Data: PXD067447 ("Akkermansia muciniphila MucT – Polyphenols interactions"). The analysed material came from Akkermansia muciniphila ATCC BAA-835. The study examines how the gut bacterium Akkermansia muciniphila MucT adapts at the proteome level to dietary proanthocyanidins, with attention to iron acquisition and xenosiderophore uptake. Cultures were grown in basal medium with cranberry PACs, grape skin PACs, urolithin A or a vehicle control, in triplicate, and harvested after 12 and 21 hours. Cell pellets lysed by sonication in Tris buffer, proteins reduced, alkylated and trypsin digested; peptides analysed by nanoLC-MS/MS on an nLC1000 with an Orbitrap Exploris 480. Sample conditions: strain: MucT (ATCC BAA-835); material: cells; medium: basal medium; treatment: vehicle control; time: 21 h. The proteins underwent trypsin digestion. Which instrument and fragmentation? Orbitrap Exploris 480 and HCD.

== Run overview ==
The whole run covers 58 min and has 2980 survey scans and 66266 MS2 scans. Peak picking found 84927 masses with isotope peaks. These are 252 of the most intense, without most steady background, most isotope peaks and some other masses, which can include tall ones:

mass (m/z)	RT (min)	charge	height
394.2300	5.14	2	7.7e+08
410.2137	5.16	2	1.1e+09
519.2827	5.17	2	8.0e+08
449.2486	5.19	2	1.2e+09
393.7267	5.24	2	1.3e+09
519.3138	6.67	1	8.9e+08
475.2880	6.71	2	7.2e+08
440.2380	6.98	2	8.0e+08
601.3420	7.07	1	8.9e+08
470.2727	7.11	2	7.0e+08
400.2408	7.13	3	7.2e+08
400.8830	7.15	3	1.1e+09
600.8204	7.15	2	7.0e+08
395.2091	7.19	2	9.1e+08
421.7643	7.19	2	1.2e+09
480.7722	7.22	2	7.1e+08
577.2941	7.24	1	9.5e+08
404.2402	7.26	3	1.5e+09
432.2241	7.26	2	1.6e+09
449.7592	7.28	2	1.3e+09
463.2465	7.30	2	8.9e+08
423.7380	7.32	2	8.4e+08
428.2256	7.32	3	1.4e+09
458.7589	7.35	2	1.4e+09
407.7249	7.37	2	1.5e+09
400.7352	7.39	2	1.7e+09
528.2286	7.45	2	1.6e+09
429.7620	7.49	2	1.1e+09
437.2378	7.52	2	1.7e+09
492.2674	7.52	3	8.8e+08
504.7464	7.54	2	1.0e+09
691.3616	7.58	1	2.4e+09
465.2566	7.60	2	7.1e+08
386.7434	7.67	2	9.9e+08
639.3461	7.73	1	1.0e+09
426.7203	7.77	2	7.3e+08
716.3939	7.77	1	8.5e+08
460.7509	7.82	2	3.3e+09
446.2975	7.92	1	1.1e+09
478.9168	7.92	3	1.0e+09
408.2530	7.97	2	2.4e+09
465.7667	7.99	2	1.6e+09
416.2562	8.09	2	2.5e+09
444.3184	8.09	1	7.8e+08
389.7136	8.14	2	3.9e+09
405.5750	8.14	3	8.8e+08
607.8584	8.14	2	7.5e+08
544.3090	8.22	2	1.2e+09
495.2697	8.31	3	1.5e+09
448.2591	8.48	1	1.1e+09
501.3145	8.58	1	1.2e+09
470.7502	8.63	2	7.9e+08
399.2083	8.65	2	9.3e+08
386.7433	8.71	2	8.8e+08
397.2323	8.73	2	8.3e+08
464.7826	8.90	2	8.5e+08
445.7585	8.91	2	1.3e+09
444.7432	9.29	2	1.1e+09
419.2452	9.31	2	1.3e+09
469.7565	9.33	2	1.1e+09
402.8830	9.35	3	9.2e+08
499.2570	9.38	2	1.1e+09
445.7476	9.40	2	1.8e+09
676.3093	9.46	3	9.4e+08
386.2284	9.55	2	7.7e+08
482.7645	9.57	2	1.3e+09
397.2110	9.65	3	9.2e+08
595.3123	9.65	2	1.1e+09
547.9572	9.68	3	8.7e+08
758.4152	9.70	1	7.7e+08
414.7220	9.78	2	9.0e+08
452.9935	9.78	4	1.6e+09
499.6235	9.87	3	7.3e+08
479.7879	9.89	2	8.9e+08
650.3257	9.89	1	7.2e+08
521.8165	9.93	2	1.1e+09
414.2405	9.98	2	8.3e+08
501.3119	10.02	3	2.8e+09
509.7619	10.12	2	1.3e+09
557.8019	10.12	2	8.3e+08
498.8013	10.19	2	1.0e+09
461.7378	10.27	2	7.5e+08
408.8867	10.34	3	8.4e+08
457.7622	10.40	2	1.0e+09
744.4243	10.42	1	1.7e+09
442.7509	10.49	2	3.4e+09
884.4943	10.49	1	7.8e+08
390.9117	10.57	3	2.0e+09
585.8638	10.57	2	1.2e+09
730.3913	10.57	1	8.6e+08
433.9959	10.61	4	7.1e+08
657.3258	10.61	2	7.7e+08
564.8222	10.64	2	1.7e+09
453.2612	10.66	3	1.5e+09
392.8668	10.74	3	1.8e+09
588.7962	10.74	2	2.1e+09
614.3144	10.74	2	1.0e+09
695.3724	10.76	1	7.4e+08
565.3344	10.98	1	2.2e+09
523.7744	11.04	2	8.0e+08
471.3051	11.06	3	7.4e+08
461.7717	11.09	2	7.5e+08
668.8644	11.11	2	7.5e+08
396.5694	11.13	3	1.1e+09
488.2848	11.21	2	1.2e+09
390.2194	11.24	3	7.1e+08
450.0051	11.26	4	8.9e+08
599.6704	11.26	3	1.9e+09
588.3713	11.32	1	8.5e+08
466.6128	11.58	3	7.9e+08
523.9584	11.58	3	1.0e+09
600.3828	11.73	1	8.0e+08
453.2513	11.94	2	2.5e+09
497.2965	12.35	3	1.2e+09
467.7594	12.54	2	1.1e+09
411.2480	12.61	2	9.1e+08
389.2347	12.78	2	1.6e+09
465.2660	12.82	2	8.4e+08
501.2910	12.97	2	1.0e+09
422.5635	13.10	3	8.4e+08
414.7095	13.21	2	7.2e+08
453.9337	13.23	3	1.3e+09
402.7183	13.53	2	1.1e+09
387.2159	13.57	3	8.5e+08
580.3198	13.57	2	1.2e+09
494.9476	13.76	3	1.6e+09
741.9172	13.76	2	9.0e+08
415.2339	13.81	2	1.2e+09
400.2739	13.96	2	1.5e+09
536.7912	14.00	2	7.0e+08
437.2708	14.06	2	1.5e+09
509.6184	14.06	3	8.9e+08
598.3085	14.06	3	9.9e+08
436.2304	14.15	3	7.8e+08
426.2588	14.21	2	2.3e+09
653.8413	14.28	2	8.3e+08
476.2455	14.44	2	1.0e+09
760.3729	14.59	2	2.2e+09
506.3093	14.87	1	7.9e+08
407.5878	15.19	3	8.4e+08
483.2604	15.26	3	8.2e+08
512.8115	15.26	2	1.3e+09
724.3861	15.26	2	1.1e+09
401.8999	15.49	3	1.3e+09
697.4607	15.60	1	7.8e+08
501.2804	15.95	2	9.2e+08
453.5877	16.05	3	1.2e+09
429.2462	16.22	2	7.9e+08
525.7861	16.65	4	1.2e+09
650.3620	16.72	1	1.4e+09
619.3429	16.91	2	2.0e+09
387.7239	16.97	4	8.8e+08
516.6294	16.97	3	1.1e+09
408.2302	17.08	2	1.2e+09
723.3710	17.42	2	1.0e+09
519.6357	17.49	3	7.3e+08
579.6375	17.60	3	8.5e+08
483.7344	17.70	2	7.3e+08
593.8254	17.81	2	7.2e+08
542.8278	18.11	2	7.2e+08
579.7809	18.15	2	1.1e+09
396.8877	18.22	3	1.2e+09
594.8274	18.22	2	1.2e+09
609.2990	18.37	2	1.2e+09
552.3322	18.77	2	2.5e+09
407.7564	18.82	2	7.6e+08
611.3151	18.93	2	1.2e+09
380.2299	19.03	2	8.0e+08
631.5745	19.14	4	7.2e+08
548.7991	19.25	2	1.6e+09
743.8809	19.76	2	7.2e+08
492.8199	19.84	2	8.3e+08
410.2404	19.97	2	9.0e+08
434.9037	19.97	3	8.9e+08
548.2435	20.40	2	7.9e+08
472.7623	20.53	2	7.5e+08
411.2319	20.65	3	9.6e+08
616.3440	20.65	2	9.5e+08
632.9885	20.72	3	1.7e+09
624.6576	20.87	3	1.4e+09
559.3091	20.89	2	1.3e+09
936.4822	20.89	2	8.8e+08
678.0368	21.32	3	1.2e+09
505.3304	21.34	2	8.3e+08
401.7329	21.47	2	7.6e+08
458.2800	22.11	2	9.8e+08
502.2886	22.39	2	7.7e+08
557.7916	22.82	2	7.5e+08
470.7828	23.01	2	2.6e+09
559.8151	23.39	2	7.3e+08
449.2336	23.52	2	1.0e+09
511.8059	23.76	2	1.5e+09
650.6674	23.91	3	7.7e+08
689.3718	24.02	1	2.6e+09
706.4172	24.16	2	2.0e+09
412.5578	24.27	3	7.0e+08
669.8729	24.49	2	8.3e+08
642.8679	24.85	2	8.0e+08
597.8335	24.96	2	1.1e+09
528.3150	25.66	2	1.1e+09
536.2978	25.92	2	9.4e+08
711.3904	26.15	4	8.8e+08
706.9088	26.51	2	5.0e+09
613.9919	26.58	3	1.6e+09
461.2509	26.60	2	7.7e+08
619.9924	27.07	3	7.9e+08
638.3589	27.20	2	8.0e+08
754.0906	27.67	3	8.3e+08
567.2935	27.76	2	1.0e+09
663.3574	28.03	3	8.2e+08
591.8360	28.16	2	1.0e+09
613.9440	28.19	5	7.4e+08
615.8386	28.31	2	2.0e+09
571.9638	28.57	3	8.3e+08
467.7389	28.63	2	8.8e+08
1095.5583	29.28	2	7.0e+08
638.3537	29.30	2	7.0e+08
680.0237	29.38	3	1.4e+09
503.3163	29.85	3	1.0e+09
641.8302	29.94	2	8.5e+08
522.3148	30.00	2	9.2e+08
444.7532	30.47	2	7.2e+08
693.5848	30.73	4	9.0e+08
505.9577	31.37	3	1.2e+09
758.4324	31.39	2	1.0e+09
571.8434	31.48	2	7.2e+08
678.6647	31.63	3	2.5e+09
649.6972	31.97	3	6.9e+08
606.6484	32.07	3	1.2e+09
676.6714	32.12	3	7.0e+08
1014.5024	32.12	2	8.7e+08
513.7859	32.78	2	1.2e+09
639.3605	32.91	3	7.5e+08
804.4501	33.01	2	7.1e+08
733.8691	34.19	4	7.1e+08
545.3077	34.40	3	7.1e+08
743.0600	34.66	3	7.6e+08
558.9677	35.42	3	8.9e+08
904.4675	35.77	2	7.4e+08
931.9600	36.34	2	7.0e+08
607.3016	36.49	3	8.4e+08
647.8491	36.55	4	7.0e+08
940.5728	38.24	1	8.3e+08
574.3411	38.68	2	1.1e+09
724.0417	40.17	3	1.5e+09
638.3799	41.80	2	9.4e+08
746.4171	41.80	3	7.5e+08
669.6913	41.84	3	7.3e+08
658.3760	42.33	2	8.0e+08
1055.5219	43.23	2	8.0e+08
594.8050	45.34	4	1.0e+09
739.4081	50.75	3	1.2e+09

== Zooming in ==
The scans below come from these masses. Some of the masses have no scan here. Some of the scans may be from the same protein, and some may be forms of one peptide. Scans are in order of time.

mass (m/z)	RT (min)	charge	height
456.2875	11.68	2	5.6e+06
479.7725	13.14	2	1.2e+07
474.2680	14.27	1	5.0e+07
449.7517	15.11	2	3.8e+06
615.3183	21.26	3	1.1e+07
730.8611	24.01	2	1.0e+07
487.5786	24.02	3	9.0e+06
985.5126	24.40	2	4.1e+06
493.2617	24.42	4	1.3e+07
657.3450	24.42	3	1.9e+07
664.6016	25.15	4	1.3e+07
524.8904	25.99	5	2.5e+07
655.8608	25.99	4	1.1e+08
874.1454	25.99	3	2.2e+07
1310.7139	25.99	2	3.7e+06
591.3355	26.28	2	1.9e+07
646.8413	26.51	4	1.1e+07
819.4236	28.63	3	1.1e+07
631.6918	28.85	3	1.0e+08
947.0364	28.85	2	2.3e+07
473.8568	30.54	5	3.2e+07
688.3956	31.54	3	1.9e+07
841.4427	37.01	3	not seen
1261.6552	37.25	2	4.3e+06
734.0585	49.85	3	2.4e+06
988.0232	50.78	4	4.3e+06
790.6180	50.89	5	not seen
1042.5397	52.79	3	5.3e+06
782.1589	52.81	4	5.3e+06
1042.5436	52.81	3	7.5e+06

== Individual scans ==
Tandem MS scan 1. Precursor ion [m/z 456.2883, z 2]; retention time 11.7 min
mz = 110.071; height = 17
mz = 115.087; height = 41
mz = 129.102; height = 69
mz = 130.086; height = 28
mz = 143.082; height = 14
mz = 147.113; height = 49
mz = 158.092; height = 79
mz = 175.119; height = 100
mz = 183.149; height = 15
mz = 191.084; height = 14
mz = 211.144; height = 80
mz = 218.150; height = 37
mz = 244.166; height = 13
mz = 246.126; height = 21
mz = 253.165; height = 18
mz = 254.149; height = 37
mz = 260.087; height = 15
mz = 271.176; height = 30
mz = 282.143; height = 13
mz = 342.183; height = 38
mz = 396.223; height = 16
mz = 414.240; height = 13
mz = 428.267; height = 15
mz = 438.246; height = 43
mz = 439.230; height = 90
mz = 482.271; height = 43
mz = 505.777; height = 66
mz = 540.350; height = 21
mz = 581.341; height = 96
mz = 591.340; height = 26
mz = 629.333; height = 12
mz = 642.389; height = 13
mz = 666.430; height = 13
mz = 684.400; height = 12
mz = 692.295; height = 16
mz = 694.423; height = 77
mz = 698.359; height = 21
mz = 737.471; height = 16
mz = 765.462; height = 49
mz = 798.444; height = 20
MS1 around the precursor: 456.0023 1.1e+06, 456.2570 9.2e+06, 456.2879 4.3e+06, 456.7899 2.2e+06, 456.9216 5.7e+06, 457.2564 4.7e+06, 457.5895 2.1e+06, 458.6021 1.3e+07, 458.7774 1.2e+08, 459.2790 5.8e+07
Rank 1: LRPDVIAK (very strong)
Peak annotations: 129.102 = y1-18, 130.086 = y1-17, 147.113 = y1, 218.150 = y2, 253.165 = b2-17, 482.271 = b4, 581.341 = b5, 666.430 = a6, 694.423 = b6, 737.471 = a7, 765.462 = b7
Probable co-eluting peptide: SGDVLVNGSPAKPK [z=3] - 244.166 = y2, 260.087 = b3, 540.350 = y5, 684.400 = y7, 798.444 = y8

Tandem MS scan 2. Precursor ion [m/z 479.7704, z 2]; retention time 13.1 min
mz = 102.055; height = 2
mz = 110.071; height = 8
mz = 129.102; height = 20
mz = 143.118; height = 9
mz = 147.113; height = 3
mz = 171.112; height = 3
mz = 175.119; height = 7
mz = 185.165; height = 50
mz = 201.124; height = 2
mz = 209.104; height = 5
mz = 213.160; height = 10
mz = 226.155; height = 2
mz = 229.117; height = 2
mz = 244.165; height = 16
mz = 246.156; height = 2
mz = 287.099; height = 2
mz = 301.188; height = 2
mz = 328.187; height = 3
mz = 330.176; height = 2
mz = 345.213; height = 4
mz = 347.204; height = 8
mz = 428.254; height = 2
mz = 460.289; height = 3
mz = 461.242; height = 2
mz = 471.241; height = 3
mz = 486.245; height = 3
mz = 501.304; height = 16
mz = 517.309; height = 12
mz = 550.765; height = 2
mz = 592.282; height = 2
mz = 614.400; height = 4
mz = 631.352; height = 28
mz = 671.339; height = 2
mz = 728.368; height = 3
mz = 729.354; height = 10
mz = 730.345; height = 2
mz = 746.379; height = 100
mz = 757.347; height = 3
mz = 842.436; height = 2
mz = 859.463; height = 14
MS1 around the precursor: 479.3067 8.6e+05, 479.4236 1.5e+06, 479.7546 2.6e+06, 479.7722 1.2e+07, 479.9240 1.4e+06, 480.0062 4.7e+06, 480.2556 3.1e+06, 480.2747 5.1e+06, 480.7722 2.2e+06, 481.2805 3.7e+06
Rank 1: VIDNGITAR (very strong)
Peak annotations: 143.118 = internal GI-28, 171.112 = internal GI, 175.119 = y1, 185.165 = a2, 201.124 = internal ID-28, 213.160 = b2, 229.117 = internal ID, 246.156 = y2, 287.099 = internal DNG, 328.187 = b3, 330.176 = y3-17, 347.204 = y3, 460.289 = y4, 517.309 = y5, 631.352 = y6, 728.368 = y7-18, 729.354 = y7-17, 746.379 = y7, 842.436 = y8-17, 859.463 = y8

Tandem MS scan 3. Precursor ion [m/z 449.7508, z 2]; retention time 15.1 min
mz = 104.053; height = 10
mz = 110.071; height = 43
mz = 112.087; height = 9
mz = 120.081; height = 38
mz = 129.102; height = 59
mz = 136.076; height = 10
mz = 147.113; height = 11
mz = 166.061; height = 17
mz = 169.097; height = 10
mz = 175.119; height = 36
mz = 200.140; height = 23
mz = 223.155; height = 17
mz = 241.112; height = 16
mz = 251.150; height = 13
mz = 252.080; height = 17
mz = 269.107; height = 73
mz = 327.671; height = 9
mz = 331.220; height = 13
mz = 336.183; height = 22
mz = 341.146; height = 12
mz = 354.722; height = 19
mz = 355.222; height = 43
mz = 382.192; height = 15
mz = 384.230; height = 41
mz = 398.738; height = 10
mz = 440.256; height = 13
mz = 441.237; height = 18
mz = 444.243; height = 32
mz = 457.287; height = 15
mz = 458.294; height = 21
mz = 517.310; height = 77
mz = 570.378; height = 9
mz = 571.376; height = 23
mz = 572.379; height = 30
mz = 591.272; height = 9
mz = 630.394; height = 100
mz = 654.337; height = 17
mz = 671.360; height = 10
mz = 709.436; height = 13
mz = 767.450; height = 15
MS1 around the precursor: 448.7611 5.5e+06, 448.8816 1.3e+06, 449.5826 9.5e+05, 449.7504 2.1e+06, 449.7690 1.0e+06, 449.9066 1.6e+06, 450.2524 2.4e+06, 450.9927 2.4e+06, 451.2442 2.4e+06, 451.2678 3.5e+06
Rank 1: MHITAGLR (very strong)
Peak annotations: 104.053 = imm(M), 110.071 = imm(H), 112.087 = imm(R-17), 175.119 = y1, 223.155 = internal HI-28, 241.112 = a2, 251.150 = internal HI, 269.107 = b2, 382.192 = b3, 384.230 = y7^2+, 441.237 = prec-17^2+, 517.310 = y5, 630.394 = y6, 767.450 = y7

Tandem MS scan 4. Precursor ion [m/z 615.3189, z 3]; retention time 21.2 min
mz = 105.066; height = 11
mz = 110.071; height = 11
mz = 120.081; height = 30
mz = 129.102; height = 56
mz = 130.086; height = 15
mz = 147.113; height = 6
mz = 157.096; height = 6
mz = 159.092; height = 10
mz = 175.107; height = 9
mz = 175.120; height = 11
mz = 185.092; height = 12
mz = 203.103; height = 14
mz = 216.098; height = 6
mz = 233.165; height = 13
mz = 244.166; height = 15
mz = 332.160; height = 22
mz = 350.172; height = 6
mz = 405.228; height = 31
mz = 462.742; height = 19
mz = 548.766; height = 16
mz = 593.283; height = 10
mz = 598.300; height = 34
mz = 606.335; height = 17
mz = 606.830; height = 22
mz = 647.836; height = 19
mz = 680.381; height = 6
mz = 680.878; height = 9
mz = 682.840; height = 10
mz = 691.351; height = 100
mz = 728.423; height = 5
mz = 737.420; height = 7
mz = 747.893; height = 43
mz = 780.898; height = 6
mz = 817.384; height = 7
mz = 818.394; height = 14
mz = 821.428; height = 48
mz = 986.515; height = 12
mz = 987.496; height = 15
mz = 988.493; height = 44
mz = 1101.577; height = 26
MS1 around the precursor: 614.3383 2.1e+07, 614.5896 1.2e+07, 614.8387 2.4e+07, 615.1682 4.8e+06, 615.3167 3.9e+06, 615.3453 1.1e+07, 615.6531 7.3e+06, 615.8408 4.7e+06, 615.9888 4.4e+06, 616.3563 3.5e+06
Rank 1: TTFISVVGDDGHGRQVR (very strong)
Peak annotations: 110.071 = imm(H), 120.081 = imm(F), 129.102 = internal VG-28, 157.096 = internal VG, 175.107 = a2, 175.120 = y1, 185.092 = b2-18, 203.103 = b2, 332.160 = b3-18, 350.172 = b3, 405.228 = y7^2+, 462.742 = y8^2+, 548.766 = y10^2+, 598.300 = y11^2+, 647.836 = y12^2+, 682.840 = y13-17^2+, 691.351 = y13^2+, 747.893 = y14^2+, 821.428 = y15^2+

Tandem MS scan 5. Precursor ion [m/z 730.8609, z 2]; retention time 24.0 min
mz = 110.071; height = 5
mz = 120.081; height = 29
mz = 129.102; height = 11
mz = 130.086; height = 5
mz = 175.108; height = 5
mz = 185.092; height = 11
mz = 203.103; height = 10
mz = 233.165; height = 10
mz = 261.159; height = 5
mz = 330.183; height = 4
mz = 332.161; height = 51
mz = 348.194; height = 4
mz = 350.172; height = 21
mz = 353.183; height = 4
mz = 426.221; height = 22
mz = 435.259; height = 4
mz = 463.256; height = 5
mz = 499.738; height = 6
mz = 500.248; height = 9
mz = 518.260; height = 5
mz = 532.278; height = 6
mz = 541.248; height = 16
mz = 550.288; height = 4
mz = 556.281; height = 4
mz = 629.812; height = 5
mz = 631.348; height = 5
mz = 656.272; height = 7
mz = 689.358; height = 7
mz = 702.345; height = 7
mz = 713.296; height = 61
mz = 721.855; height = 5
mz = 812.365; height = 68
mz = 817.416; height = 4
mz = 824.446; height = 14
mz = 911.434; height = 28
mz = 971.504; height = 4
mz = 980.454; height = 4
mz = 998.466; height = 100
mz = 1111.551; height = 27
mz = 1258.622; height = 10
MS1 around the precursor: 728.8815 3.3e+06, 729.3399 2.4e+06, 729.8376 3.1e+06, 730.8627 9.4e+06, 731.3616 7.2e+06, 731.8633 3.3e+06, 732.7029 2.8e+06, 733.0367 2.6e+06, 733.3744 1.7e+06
Against scan 4, the neutral mass is about 383.23 Da lighter. Recurring here: that scan's b2 and b3. Shifted by that mass, divided by the ion's charge: scan 4's y13^2+ to 499.738 (y10^2+ here), y14^2+ to 556.281 (y11^2+ here), y15^2+ to 629.812 (y12^2+ here).
Rank 1: TTFISVVGDDGHGR (very strong)
Peak annotations: 110.071 = imm(H), 120.081 = imm(F), 175.108 = a2, 185.092 = b2-18, 203.103 = b2, 233.165 = internal FI-28, 261.159 = internal FI, 330.183 = internal FIS-18, 332.161 = b3-18, 348.194 = internal FIS, 350.172 = b3, 426.221 = y4, 435.259 = a4, 463.256 = b4, 499.738 = y10^2+, 532.278 = b5-18, 541.248 = y5, 550.288 = b5, 556.281 = y11^2+, 629.812 = y12^2+, 631.348 = b6-18, 656.272 = y6, 713.296 = y7, 721.855 = prec-18^2+, 812.365 = y8, 911.434 = y9, 980.454 = y10-18, 998.466 = y10, 1111.551 = y11, 1258.622 = y12

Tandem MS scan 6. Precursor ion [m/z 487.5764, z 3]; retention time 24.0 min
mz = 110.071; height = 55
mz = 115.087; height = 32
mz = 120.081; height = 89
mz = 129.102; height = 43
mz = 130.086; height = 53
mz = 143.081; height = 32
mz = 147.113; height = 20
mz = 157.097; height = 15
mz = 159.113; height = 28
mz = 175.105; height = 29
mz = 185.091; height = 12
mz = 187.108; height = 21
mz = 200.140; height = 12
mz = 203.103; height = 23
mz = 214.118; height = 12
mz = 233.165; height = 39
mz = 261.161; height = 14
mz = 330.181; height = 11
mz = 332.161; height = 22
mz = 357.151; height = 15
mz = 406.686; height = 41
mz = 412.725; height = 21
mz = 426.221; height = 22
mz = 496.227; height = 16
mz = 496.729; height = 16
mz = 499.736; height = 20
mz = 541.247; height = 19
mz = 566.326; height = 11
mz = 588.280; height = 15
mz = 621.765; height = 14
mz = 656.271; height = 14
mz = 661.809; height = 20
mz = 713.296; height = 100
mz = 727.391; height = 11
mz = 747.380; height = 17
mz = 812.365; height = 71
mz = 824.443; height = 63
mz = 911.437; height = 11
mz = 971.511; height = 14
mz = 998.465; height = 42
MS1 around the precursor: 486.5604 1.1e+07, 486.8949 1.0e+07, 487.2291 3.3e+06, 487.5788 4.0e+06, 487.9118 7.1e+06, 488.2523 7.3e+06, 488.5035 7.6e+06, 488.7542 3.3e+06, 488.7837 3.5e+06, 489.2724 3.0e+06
The same neutral mass as scan 5, in a different charge state and at about the same time. Recurring here: scan 5's y4, y5, y6, y7, y8, y9, y10 and y10^2+.
Rank 1: TTFISVVGDDGHGR (very strong)
Peak annotations: 110.071 = imm(H), 120.081 = imm(F), 129.102 = internal VG-28, 157.097 = internal VG, 159.113 = internal SV-28, 175.105 = a2, 185.091 = b2-18, 187.108 = internal SV, 203.103 = b2, 233.165 = internal FI-28, 261.161 = internal FI, 332.161 = b3-18, 357.151 = y7^2+, 406.686 = y8^2+, 426.221 = y4, 499.736 = y10^2+, 541.247 = y5, 656.271 = y6, 713.296 = y7, 812.365 = y8, 911.437 = y9, 998.465 = y10

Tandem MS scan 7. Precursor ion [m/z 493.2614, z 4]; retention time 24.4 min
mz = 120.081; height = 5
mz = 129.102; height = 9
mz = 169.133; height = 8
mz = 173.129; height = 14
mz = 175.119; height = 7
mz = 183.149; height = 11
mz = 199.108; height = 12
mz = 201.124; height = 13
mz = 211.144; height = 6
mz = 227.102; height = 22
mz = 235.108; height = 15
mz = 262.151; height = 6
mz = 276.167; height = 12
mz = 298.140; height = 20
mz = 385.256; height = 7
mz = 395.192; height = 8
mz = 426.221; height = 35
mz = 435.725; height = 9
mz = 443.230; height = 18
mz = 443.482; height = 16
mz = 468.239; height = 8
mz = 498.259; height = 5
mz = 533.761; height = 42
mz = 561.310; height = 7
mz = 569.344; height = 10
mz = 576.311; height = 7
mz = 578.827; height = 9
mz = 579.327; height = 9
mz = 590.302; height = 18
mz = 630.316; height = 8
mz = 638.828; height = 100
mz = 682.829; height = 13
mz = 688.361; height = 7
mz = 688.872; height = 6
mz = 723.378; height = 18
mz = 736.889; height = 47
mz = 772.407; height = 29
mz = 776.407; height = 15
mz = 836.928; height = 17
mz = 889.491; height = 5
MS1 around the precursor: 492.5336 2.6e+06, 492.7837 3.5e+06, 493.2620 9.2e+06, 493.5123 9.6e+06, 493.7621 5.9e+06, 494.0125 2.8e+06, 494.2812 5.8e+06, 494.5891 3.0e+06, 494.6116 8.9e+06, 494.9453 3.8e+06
Rank 1: ISPEAPVPIMKMDRETR (very strong)
Peak annotations: 173.129 = a2, 175.119 = y1, 183.149 = internal PI-28, 199.108 = internal PE-28, 201.124 = b2, 211.144 = internal PI, 227.102 = internal PE, 276.167 = y2, 298.140 = internal PEA, 395.192 = internal PEAP, 426.221 = y10^3+, 443.230 = y15^4+, 443.482 = y15^4+ isotope, 468.239 = y7^2+, 498.259 = b5, 533.761 = y8^2+, 561.310 = y4, 590.302 = y9^2+, 630.316 = y10-17^2+, 638.828 = y10^2+, 688.361 = y11^2+, 736.889 = y12^2+, 772.407 = y13^2+, 836.928 = y14^2+

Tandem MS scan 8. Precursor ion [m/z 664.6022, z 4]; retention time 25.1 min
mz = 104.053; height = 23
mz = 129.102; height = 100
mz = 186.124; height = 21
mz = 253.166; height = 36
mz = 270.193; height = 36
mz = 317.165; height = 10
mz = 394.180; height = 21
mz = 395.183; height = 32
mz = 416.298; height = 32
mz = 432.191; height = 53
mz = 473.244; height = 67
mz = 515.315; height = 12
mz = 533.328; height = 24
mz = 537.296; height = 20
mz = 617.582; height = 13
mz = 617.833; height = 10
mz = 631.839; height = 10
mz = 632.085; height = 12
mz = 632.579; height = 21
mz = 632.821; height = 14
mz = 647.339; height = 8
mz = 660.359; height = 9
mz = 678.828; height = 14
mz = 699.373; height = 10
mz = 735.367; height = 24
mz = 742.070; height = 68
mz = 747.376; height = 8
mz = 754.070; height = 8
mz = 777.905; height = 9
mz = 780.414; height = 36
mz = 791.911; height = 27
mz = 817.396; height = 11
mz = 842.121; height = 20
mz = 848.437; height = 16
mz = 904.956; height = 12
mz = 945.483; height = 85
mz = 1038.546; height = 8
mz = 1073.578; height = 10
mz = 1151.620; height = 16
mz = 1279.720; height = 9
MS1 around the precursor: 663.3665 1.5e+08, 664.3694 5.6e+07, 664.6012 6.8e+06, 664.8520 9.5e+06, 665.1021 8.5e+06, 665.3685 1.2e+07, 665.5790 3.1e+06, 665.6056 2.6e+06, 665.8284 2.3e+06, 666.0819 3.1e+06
Rank 1: MGKDPITC(+71.04)RPADLIKPGMEDLRK (very weak)
Peak annotations: 104.053 = imm(M), 129.102 = y1-18, 186.124 = internal GK, 270.193 = internal LR, 317.165 = b3, 416.298 = y3, 432.191 = b4, 473.244 = y8^2+, 537.296 = y9^2+, 617.582 = y21^4+, 617.833 = y21^4+ isotope, 631.839 = y22^4+, 632.085 = y22^4+ isotope, 660.359 = y5, 678.828 = b12^2+, 699.373 = y12-17^2+, 735.367 = b13^2+, 742.070 = y19^3+, 747.376 = b20^3+, 780.414 = y20^3+, 791.911 = b14^2+, 842.121 = y22^3+, 848.437 = y7, 945.483 = y8, 1073.578 = y9

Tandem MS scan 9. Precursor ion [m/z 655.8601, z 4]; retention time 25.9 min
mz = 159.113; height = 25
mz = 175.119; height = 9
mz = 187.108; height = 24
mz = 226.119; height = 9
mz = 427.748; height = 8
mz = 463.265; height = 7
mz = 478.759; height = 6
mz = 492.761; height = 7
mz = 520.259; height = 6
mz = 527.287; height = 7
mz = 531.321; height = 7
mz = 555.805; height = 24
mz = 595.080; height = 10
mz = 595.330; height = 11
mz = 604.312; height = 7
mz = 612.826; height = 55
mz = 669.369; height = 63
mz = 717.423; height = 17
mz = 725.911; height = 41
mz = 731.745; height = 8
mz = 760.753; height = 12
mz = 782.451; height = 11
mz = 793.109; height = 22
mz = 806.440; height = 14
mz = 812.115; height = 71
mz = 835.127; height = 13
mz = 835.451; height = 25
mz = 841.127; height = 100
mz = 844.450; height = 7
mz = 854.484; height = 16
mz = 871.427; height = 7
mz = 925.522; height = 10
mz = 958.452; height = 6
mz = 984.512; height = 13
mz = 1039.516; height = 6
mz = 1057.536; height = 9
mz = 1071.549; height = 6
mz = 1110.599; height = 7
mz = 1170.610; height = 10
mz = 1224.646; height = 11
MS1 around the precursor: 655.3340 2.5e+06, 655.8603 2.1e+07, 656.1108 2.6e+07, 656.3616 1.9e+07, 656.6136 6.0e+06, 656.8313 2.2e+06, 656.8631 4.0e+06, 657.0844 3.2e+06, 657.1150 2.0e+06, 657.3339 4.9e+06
Rank 1: VSGPSGSRDLTIIINGQAHSVKVER (very strong)
Peak annotations: 159.113 = a2, 175.119 = y1, 187.108 = b2, 226.119 = b3-18, 427.748 = y7^2+, 463.265 = y8^2+, 520.259 = b11-18^2+, 531.321 = y4, 555.805 = y10^2+, 595.080 = y22^4+, 595.330 = y22^4+ isotope, 604.312 = y11-17^2+, 612.826 = y11^2+, 669.369 = y12^2+, 717.423 = y6, 725.911 = y13^2+, 731.745 = y20^3+, 760.753 = y21^3+, 782.451 = y14^2+, 793.109 = y22^3+, 812.115 = y23^3+, 841.127 = y24^3+, 854.484 = y7, 925.522 = y8, 1039.516 = b11-18, 1057.536 = b11, 1110.599 = y10, 1170.610 = b12, 1224.646 = y11

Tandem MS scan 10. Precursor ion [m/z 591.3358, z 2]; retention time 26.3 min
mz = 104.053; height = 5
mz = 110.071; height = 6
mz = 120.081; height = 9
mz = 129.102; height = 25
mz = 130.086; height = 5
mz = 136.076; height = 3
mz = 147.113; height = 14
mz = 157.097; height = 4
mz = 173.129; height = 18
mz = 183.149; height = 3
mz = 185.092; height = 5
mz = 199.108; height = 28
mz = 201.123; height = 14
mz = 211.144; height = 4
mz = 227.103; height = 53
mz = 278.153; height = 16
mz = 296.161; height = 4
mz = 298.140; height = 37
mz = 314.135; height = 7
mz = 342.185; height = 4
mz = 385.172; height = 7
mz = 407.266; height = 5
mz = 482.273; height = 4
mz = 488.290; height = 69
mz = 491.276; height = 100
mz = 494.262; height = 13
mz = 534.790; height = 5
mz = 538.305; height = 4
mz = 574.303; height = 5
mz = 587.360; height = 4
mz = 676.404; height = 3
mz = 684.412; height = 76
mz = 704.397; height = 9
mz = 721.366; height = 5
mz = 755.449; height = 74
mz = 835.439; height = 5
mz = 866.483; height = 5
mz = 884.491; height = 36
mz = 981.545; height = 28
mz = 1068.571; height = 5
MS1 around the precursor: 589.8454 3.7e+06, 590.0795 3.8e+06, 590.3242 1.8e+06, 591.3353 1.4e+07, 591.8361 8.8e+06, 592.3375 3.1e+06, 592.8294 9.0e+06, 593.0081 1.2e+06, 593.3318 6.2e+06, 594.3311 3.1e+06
Rank 1: ISPEAPVPIMK (very strong)
Peak annotations: 104.053 = imm(M), 129.102 = y1-18, 130.086 = y1-17, 147.113 = y1, 157.097 = internal SP-28, 173.129 = a2, 183.149 = internal PI-28, 185.092 = internal SP, 199.108 = internal PE-28, 201.123 = b2, 211.144 = internal PI, 227.103 = internal PE, 278.153 = y2, 298.140 = internal PEA, 314.135 = internal SPE, 342.185 = internal PIM, 385.172 = internal SPEA, 407.266 = internal PVPI, 482.273 = y9-18^2+, 488.290 = y4, 491.276 = y9^2+, 494.262 = internal PEAPV, 534.790 = y10^2+, 538.305 = internal PVPIM, 587.360 = y5, 684.412 = y6, 755.449 = y7, 866.483 = y8-18, 884.491 = y8, 981.545 = y9, 1068.571 = y10

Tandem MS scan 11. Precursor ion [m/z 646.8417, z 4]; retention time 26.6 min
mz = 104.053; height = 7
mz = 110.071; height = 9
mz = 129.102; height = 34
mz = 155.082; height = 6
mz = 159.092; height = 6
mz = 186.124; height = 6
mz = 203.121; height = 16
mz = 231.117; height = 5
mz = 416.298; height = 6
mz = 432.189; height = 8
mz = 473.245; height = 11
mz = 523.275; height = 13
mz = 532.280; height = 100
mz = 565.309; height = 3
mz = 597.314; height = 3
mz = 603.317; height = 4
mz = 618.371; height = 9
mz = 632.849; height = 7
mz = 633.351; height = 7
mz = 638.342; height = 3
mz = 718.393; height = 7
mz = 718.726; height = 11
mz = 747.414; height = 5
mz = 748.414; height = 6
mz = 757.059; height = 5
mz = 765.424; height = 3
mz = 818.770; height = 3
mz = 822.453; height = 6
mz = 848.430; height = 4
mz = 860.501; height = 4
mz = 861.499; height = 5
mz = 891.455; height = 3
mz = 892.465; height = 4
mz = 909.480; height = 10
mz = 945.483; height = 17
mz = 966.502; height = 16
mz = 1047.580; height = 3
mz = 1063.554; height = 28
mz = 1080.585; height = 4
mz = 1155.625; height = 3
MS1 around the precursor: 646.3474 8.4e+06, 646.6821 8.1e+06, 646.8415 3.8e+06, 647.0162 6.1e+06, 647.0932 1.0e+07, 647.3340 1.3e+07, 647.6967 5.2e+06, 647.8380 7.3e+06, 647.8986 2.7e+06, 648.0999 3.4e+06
Rank 1: MGKDPITCRPADLIKPGMEDLRK (weak)
Peak annotations: 104.053 = imm(M), 129.102 = y1-18, 416.298 = y3, 432.189 = b4, 473.245 = y8^2+, 718.393 = y19^3+, 718.726 = y19^3+ isotope, 848.430 = y7, 945.483 = y8
Probable co-eluting peptide: MVPGSGSINYLR [z=2] - 231.117 = b2, 565.309 = y4, 765.424 = y6, 822.453 = y7, 909.480 = y8, 966.502 = y9, 1063.554 = y10

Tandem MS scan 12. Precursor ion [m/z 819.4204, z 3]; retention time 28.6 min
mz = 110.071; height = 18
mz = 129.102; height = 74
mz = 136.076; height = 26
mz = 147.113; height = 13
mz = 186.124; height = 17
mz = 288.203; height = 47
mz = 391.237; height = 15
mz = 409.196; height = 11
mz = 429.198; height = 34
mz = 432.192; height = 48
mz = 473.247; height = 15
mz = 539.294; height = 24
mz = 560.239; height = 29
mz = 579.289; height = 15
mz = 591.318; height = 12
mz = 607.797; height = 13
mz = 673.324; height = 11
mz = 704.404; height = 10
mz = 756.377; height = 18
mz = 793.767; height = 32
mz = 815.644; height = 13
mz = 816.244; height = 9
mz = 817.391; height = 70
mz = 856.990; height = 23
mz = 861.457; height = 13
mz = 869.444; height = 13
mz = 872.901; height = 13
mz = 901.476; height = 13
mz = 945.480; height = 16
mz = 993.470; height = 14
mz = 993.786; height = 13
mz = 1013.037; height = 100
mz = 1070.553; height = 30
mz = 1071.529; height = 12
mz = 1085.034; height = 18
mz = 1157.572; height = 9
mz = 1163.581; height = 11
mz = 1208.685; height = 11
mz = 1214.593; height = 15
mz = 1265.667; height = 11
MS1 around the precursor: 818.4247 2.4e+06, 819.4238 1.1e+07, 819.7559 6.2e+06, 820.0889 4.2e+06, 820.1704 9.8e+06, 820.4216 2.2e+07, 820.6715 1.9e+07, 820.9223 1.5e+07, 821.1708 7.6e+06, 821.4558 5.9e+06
Rank 1: MGKDPITCRPADLIKPGMEDLR (weak)
Peak annotations: 186.124 = internal GK, 288.203 = y2, 409.196 = y7^2+, 432.192 = b4, 473.247 = y8^2+, 756.377 = b14^2+, 817.391 = y7, 945.480 = y8, 1013.037 = y18^2+, 1070.553 = y19^2+, 1085.034 = b20^2+
Probable co-eluting peptide: EGRPVPPQYAGLKFFNVYGPNEYHKGGQK [z=4] - 147.113 = y1, 539.294 = b5, 861.457 = b8, 1157.572 = y10, 1214.593 = y11, 1265.667 = b12

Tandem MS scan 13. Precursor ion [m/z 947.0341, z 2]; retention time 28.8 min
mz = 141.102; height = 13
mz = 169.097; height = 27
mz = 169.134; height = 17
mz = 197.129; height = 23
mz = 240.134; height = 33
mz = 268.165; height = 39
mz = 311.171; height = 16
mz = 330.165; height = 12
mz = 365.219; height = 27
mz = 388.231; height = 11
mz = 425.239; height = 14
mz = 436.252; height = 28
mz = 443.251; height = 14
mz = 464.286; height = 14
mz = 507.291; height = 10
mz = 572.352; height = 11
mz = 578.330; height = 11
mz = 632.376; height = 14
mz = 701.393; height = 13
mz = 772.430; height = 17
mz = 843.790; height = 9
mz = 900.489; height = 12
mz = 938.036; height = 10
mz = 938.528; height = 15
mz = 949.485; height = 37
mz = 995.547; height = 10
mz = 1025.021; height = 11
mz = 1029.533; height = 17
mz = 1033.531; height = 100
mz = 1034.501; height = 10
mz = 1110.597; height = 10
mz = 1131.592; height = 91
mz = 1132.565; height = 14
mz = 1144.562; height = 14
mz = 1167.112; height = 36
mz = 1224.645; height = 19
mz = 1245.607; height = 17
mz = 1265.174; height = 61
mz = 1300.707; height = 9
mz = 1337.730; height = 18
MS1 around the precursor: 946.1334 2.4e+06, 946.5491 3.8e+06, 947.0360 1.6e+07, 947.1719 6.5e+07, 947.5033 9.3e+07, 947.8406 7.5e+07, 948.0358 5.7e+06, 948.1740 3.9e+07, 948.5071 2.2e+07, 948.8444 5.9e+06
Relative to scan 9, the neutral mass is about 727.36 Da lighter. Recurring here: scan 9's y10 and y11. Shifted by that mass: that scan's b12 to 443.251 (b4 here).
Rank 1: DLTIIINGQAHSVKVER (strong)
Peak annotations: 330.165 = b3, 425.239 = b4-18, 443.251 = b4, 1110.597 = y10, 1224.645 = y11, 1337.730 = y12
Probable co-eluting peptide: AAPAPVAPVPAPAKNELTDEQAEAIAAAR [z=3] - 240.134 = b3, 311.171 = b4, 388.231 = y4, 507.291 = b6, 572.352 = y6, 578.330 = b7, 701.393 = y7, 772.430 = y8, 900.489 = y9, 1029.533 = y10, 1144.562 = y11, 1245.607 = y12

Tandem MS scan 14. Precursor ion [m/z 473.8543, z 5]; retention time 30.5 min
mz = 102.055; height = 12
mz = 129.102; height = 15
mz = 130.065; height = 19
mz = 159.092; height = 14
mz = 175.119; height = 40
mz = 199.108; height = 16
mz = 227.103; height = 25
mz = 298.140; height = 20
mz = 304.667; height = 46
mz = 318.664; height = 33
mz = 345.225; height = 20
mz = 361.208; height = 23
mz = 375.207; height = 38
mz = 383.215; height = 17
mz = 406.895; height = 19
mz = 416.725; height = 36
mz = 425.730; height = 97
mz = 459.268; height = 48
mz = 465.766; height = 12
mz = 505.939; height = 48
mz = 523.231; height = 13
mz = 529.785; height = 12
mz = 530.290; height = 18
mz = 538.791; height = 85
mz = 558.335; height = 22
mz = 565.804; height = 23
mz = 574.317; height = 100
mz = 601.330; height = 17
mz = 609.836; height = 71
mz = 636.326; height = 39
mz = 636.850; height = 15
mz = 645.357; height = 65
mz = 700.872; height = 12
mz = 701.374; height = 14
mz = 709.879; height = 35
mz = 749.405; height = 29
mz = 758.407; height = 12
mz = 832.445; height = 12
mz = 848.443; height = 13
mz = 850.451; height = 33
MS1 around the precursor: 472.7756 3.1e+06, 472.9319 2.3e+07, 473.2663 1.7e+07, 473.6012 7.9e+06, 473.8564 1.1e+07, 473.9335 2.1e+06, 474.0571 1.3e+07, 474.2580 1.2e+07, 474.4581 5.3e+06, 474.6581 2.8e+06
Rank 1: HRDNILTPEAAAELAERFRR (strong)
Peak annotations: 102.055 = imm(E), 175.119 = y1, 199.108 = internal TP, 227.103 = internal PE, 298.140 = internal PEA, 318.664 = b5^2+, 375.207 = b6^2+, 383.215 = y9^3+, 406.895 = y10^3+, 416.725 = b7-18^2+, 425.730 = b7^2+, 465.766 = y7-17^2+, 505.939 = y13^3+, 530.290 = y8-17^2+, 565.804 = y9-17^2+, 574.317 = y9^2+, 601.330 = y10-17^2+, 609.836 = y10^2+, 636.326 = b5, 636.850 = y11-17^2+, 645.357 = y11^2+, 700.872 = y12-18^2+, 701.374 = y12-18^2+ isotope, 709.879 = y12^2+, 749.405 = b6, 758.407 = y13^2+, 832.445 = b7-18, 850.451 = b7

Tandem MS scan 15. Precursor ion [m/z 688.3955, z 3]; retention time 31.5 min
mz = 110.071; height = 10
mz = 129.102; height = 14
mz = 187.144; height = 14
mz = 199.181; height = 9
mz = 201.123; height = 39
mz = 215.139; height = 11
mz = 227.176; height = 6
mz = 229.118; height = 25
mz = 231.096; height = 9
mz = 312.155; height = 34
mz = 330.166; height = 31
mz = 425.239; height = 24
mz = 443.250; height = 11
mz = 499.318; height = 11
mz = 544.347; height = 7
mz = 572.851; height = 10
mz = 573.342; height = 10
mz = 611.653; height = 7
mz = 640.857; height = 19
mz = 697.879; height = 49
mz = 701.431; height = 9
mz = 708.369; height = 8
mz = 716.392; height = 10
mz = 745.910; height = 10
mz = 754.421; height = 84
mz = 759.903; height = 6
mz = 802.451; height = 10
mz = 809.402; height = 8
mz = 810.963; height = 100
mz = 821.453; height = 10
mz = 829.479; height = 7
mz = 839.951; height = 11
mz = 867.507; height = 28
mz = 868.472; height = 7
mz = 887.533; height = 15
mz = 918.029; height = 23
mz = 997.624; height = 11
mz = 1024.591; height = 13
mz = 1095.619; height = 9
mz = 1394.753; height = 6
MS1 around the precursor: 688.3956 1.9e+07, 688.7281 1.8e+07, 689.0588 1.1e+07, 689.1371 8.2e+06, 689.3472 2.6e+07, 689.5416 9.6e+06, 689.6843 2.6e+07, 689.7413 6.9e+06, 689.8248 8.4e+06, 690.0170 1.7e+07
Relative to scan 13, this peptide measures about 170.11 Da heavier. Shared peaks include that scan's b3 and b4. Moved by the same mass: that scan's y11 to 1394.753 (y13 here).
Rank 1: DLTIIINGQAHSVKVERIG (very strong)
Peak annotations: 110.071 = imm(H), 187.144 = internal LT-28, 199.181 = internal II-28, 201.123 = a2, 215.139 = internal LT, 227.176 = internal II, 229.118 = b2, 312.155 = b3-18, 330.166 = b3, 425.239 = b4-18, 443.250 = b4, 640.857 = y12^2+, 697.879 = y13^2+, 701.431 = y6, 754.421 = y14^2+, 802.451 = y15-17^2+, 810.963 = y15^2+, 867.507 = y16^2+, 887.533 = y8, 918.029 = y17^2+, 1024.591 = y9, 1095.619 = y10, 1394.753 = y13

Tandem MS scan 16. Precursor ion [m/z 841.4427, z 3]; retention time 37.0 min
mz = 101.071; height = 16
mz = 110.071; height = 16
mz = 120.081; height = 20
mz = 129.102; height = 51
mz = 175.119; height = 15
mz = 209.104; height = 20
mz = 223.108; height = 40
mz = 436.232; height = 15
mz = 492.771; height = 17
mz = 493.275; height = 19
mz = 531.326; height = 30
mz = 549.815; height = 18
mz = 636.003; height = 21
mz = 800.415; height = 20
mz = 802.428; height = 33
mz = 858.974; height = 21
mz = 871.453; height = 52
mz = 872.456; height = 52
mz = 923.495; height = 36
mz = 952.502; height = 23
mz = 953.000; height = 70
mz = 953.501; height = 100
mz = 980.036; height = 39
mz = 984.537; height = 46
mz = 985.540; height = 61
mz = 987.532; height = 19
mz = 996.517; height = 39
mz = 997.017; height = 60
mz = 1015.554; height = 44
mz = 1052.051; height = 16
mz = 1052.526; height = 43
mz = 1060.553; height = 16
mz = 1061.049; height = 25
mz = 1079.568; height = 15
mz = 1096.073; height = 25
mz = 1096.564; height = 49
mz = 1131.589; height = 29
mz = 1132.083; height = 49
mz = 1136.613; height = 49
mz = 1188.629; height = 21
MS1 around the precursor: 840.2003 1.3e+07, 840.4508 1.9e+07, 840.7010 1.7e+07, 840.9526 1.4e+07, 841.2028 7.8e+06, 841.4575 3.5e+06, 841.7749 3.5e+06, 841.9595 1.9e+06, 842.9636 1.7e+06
Rank 1: SYGGQALELPRLEGFSSTNIINR (strong)
Peak annotations: 101.071 = imm(Q), 120.081 = imm(F), 175.119 = y1, 223.108 = a2, 802.428 = y14^2+, 858.974 = y15^2+, 923.495 = y16^2+, 980.036 = y17^2+, 1015.554 = y18^2+, 1052.526 = b20-17^2+, 1136.613 = y21^2+
Probable co-eluting peptide: KDVTADVAALLAAQSPSVQKEFEQGKDVGSIR [z=4] - 531.326 = y5, 800.415 = b8, 871.453 = b9, 984.537 = b10

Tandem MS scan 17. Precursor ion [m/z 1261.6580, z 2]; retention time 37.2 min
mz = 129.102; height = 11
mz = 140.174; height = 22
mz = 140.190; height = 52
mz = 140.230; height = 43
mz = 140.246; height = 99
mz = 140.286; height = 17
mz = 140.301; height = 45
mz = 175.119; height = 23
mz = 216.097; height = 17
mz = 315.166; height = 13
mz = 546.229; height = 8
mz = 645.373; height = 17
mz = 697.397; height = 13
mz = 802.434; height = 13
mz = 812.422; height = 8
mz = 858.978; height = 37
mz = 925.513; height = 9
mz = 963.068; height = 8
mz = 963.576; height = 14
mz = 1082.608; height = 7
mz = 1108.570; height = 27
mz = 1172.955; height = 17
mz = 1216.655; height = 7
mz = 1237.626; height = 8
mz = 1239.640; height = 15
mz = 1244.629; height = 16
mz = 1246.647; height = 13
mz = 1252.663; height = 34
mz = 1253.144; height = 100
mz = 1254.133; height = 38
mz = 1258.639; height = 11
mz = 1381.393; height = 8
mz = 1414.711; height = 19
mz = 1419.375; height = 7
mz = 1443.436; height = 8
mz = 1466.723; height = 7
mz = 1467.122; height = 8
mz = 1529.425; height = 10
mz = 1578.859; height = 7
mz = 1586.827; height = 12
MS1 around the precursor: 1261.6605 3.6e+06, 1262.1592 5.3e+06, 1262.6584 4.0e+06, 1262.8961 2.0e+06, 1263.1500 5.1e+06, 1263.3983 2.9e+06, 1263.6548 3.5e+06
The same neutral mass as scan 16, at another charge and at about the same time. The peaks in common include scan 16's y1, y14^2+ and y15^2+.
Rank 1: SYGGQALELPRLEGFSSTNIINR (weak)
Peak annotations: 175.119 = y1, 546.229 = b6-18, 802.434 = y14^2+, 858.978 = y15^2+, 1108.570 = y10, 1237.626 = y11, 1252.663 = prec-18^2+, 1253.144 = prec-17^2+, 1414.711 = b13, 1586.827 = y14-17

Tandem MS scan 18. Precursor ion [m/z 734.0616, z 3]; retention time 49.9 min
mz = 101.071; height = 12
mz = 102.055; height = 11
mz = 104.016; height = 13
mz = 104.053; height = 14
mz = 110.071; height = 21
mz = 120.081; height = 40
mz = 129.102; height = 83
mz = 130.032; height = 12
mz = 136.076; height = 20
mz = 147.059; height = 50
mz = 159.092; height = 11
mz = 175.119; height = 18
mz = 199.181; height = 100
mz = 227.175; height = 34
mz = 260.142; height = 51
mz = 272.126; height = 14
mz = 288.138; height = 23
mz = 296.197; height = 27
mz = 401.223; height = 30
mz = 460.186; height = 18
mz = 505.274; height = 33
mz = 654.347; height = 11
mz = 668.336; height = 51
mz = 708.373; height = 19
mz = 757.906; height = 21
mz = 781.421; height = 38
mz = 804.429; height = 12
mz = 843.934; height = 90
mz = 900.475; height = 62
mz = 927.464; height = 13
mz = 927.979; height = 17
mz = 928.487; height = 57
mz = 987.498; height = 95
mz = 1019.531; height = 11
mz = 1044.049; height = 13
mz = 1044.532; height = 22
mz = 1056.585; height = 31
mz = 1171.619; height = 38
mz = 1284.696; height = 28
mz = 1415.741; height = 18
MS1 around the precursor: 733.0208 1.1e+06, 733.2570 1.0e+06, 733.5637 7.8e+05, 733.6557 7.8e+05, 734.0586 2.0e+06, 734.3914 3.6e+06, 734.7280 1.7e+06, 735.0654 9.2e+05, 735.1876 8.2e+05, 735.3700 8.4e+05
Rank 1: ILC(+71.04)IGDVMLDKFLYGSVSR (strong)
Peak annotations: 104.053 = imm(M), 120.081 = imm(F), 136.076 = imm(Y), 175.119 = y1, 199.181 = a2, 227.175 = b2, 260.142 = internal LC(+71.04)-28, 272.126 = internal GDV, 288.138 = internal LC(+71.04), 401.223 = b3, 460.186 = internal C(+71.04)IGD, 505.274 = y5, 668.336 = y6, 708.373 = y12^2+, 757.906 = y13^2+, 781.421 = y7, 843.934 = y15^2+, 900.475 = y16^2+, 928.487 = y8, 987.498 = y17^2+, 1044.049 = y18^2+, 1056.585 = y9, 1171.619 = y10, 1284.696 = y11, 1415.741 = y12

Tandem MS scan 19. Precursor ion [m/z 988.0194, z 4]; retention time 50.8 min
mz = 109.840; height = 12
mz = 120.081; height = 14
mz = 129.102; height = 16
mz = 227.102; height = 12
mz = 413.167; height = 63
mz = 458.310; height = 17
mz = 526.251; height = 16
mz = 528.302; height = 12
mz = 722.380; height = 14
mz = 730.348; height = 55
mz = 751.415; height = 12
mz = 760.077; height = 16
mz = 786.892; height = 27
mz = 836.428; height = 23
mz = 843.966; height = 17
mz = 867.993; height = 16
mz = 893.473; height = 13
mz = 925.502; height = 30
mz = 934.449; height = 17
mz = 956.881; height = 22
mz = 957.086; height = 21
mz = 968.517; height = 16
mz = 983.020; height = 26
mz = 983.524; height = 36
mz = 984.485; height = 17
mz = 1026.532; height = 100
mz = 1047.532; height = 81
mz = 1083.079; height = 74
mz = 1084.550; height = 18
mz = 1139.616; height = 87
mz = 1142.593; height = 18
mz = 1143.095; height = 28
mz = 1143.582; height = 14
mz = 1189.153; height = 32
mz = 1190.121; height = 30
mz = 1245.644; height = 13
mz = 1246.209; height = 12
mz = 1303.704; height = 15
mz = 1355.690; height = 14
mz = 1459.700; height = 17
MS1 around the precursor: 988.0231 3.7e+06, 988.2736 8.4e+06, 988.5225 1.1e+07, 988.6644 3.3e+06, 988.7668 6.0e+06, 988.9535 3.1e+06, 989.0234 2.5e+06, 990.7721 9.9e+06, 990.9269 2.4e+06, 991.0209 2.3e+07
Rank 1: FLERVDACLPEADLVLLSDYGKGLFEGRTAPDVIAR (strong)
Peak annotations: 120.081 = imm(F), 227.102 = internal PE, 413.167 = internal PEAD, 458.310 = y4, 526.251 = internal PEADL, 528.302 = y10^2+, 722.380 = y20^3+, 730.348 = b13^2+, 751.415 = y14^2+, 760.077 = y21^3+, 786.892 = b14^2+, 836.428 = b15^2+, 843.966 = y16^2+, 925.502 = y17^2+, 934.449 = b8, 983.020 = y18^2+, 983.524 = prec-18^4+, 1026.532 = y19^2+, 1047.532 = b9, 1083.079 = y20^2+, 1139.616 = y21^2+, 1189.153 = y22^2+, 1459.700 = b13

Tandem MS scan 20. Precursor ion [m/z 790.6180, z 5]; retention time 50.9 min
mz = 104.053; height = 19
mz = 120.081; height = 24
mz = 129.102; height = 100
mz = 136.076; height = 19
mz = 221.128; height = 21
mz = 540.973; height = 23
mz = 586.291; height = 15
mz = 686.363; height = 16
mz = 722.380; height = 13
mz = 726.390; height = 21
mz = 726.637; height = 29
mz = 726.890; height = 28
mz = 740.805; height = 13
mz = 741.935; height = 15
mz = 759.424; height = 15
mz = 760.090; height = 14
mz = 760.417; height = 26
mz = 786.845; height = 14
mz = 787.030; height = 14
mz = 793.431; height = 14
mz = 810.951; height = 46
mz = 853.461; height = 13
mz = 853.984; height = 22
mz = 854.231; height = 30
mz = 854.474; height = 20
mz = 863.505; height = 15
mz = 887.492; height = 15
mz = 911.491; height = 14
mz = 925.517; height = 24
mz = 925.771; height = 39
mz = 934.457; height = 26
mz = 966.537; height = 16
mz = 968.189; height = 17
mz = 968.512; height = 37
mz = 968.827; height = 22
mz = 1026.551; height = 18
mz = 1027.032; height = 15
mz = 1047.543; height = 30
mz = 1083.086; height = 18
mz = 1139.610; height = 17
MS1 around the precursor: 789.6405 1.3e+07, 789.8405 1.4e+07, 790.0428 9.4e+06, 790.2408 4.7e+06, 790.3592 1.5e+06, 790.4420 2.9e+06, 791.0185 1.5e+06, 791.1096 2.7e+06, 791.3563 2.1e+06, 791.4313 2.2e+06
The same neutral mass as scan 19, in a different charge state and at about the same time. Recurring here: that scan's b8, b9, y17^2+, y19^2+, y20^2+, y20^3+, y21^2+ and y21^3+.
Rank 1: FLERVDACLPEADLVLLSDYGKGLFEGRTAPDVIAR (weak)
Peak annotations: 120.081 = imm(F), 136.076 = imm(Y), 722.380 = y20^3+, 760.090 = y21^3+, 760.417 = b6, 787.030 = prec-18^5+, 925.517 = y17^2+, 934.457 = b8, 968.189 = y27^3+, 1026.551 = y19^2+, 1047.543 = b9, 1083.086 = y20^2+, 1139.610 = y21^2+

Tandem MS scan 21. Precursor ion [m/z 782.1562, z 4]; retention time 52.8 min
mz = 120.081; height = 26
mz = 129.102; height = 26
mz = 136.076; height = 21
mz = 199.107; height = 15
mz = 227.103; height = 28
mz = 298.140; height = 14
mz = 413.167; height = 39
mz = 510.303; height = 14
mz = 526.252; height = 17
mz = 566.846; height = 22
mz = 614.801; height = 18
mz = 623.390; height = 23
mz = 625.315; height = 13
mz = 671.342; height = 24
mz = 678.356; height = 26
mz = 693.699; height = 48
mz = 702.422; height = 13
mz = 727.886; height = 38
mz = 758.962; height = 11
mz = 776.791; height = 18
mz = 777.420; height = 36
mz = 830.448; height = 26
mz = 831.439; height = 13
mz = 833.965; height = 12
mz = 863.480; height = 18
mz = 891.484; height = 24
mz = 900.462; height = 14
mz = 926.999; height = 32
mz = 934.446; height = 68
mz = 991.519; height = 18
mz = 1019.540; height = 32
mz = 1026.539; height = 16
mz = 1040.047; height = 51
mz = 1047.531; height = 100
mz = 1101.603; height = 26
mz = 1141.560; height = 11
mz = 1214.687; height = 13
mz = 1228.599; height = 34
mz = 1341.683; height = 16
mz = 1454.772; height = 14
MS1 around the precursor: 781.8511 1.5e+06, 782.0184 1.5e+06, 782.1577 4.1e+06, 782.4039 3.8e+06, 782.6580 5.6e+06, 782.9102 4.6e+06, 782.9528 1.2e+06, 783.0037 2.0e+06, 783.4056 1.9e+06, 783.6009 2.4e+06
Compared with scan 19, this peptide measures about 823.45 Da lighter. The peaks in common include scan 19's b8 and b9. Moved by the same mass, divided by the ion's charge: that scan's y19^2+ to 614.801 (y11^2+ here), y20^2+ to 671.342 (y12^2+ here), y21^2+ to 727.886 (y13^2+ here), y22^2+ to 777.420 (y14^2+ here).
Rank 1: FLERVDACLPEADLVLLSDYGKGLFEGR (very strong)
Peak annotations: 120.081 = imm(F), 136.076 = imm(Y), 199.107 = internal PE-28, 227.103 = internal PE, 298.140 = internal PEA, 413.167 = internal PEAD, 526.252 = internal PEADL, 614.801 = y11^2+, 671.342 = y12^2+, 678.356 = y6, 693.699 = y19^3+, 727.886 = y13^2+, 777.420 = y14^2+, 831.439 = b7, 833.965 = y15^2+, 863.480 = y8, 891.484 = y16^2+, 926.999 = y17^2+, 934.446 = b8, 991.519 = y18^2+, 1019.540 = a9, 1026.539 = y9, 1040.047 = y19^2+, 1047.531 = b9, 1141.560 = y10, 1228.599 = y11, 1341.683 = y12, 1454.772 = y13

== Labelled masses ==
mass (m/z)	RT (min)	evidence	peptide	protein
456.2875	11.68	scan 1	LRPDVIAK	hldE
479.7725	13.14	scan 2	VIDNGITAR	Methylmalonyl-CoA carboxytransferase (B2UP73)
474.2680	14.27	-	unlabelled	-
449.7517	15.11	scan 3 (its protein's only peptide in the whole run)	MHITAGLR	Nucleotidyl transferase (B2UNL6) (rests on one peptide)
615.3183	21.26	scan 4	TTFISVVGDDGHGRQVR	hldE
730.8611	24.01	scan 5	TTFISVVGDDGHGR	hldE
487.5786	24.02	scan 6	TTFISVVGDDGHGR	hldE
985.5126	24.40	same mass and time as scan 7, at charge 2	ISPEAPVPIMKMDRETR	hldE
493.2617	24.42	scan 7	ISPEAPVPIMKMDRETR	hldE
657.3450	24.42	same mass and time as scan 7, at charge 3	ISPEAPVPIMKMDRETR	hldE
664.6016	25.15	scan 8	MGKDPITC(+71.04)RPADLIKPGMEDLRK (only a guess)	Methylmalonyl-CoA carboxytransferase (B2UP73), if the peptide is right
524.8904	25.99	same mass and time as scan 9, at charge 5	VSGPSGSRDLTIIINGQAHSVKVER	Methylmalonyl-CoA carboxytransferase (B2UP73)
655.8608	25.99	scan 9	VSGPSGSRDLTIIINGQAHSVKVER	Methylmalonyl-CoA carboxytransferase (B2UP73)
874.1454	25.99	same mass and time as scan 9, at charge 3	VSGPSGSRDLTIIINGQAHSVKVER	Methylmalonyl-CoA carboxytransferase (B2UP73)
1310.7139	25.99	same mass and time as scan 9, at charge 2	VSGPSGSRDLTIIINGQAHSVKVER	Methylmalonyl-CoA carboxytransferase (B2UP73)
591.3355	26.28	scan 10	ISPEAPVPIMK	hldE
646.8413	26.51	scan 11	MGKDPITCRPADLIKPGMEDLRK (uncertain)	Methylmalonyl-CoA carboxytransferase (B2UP73), if the peptide is right
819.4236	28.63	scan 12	MGKDPITCRPADLIKPGMEDLR (uncertain)	Methylmalonyl-CoA carboxytransferase (B2UP73), if the peptide is right
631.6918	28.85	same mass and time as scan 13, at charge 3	DLTIIINGQAHSVKVER	Methylmalonyl-CoA carboxytransferase (B2UP73)
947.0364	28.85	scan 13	DLTIIINGQAHSVKVER	Methylmalonyl-CoA carboxytransferase (B2UP73)
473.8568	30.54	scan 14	HRDNILTPEAAAELAERFRR	hldE
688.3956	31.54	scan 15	DLTIIINGQAHSVKVERIG	Methylmalonyl-CoA carboxytransferase (B2UP73)
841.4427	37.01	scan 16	SYGGQALELPRLEGFSSTNIINR	hldE
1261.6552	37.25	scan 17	SYGGQALELPRLEGFSSTNIINR (uncertain)	hldE, if the peptide is right
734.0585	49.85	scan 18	ILC(+71.04)IGDVMLDKFLYGSVSR	hldE
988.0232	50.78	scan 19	FLERVDACLPEADLVLLSDYGKGLFEGRTAPDVIAR	hldE
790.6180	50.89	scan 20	FLERVDACLPEADLVLLSDYGKGLFEGRTAPDVIAR (uncertain)	hldE, if the peptide is right
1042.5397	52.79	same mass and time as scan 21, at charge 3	FLERVDACLPEADLVLLSDYGKGLFEGR	hldE
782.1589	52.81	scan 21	FLERVDACLPEADLVLLSDYGKGLFEGR	hldE
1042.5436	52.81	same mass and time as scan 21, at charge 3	FLERVDACLPEADLVLLSDYGKGLFEGR	hldE

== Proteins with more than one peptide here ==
- Scans 1, 4, 5, 6, 7, 10, 14, 16, 18, 19 and 21: 10 peptides of Bifunctional protein HldE (hldE, B2UNE1). These scans cover residues 16-51, 70-86, 138-173, 339-358, 445-452 and 468-490 of its 496 residues. Scans 17 and 20 may belong here too.
- Scans 2, 9, 13 and 15: 4 peptides of Methylmalonyl-CoA carboxytransferase (Amuc_2034, B2UP73). These scans cover residues 472-507 of its 507 residues. Scans 8, 11 and 12 may belong here too.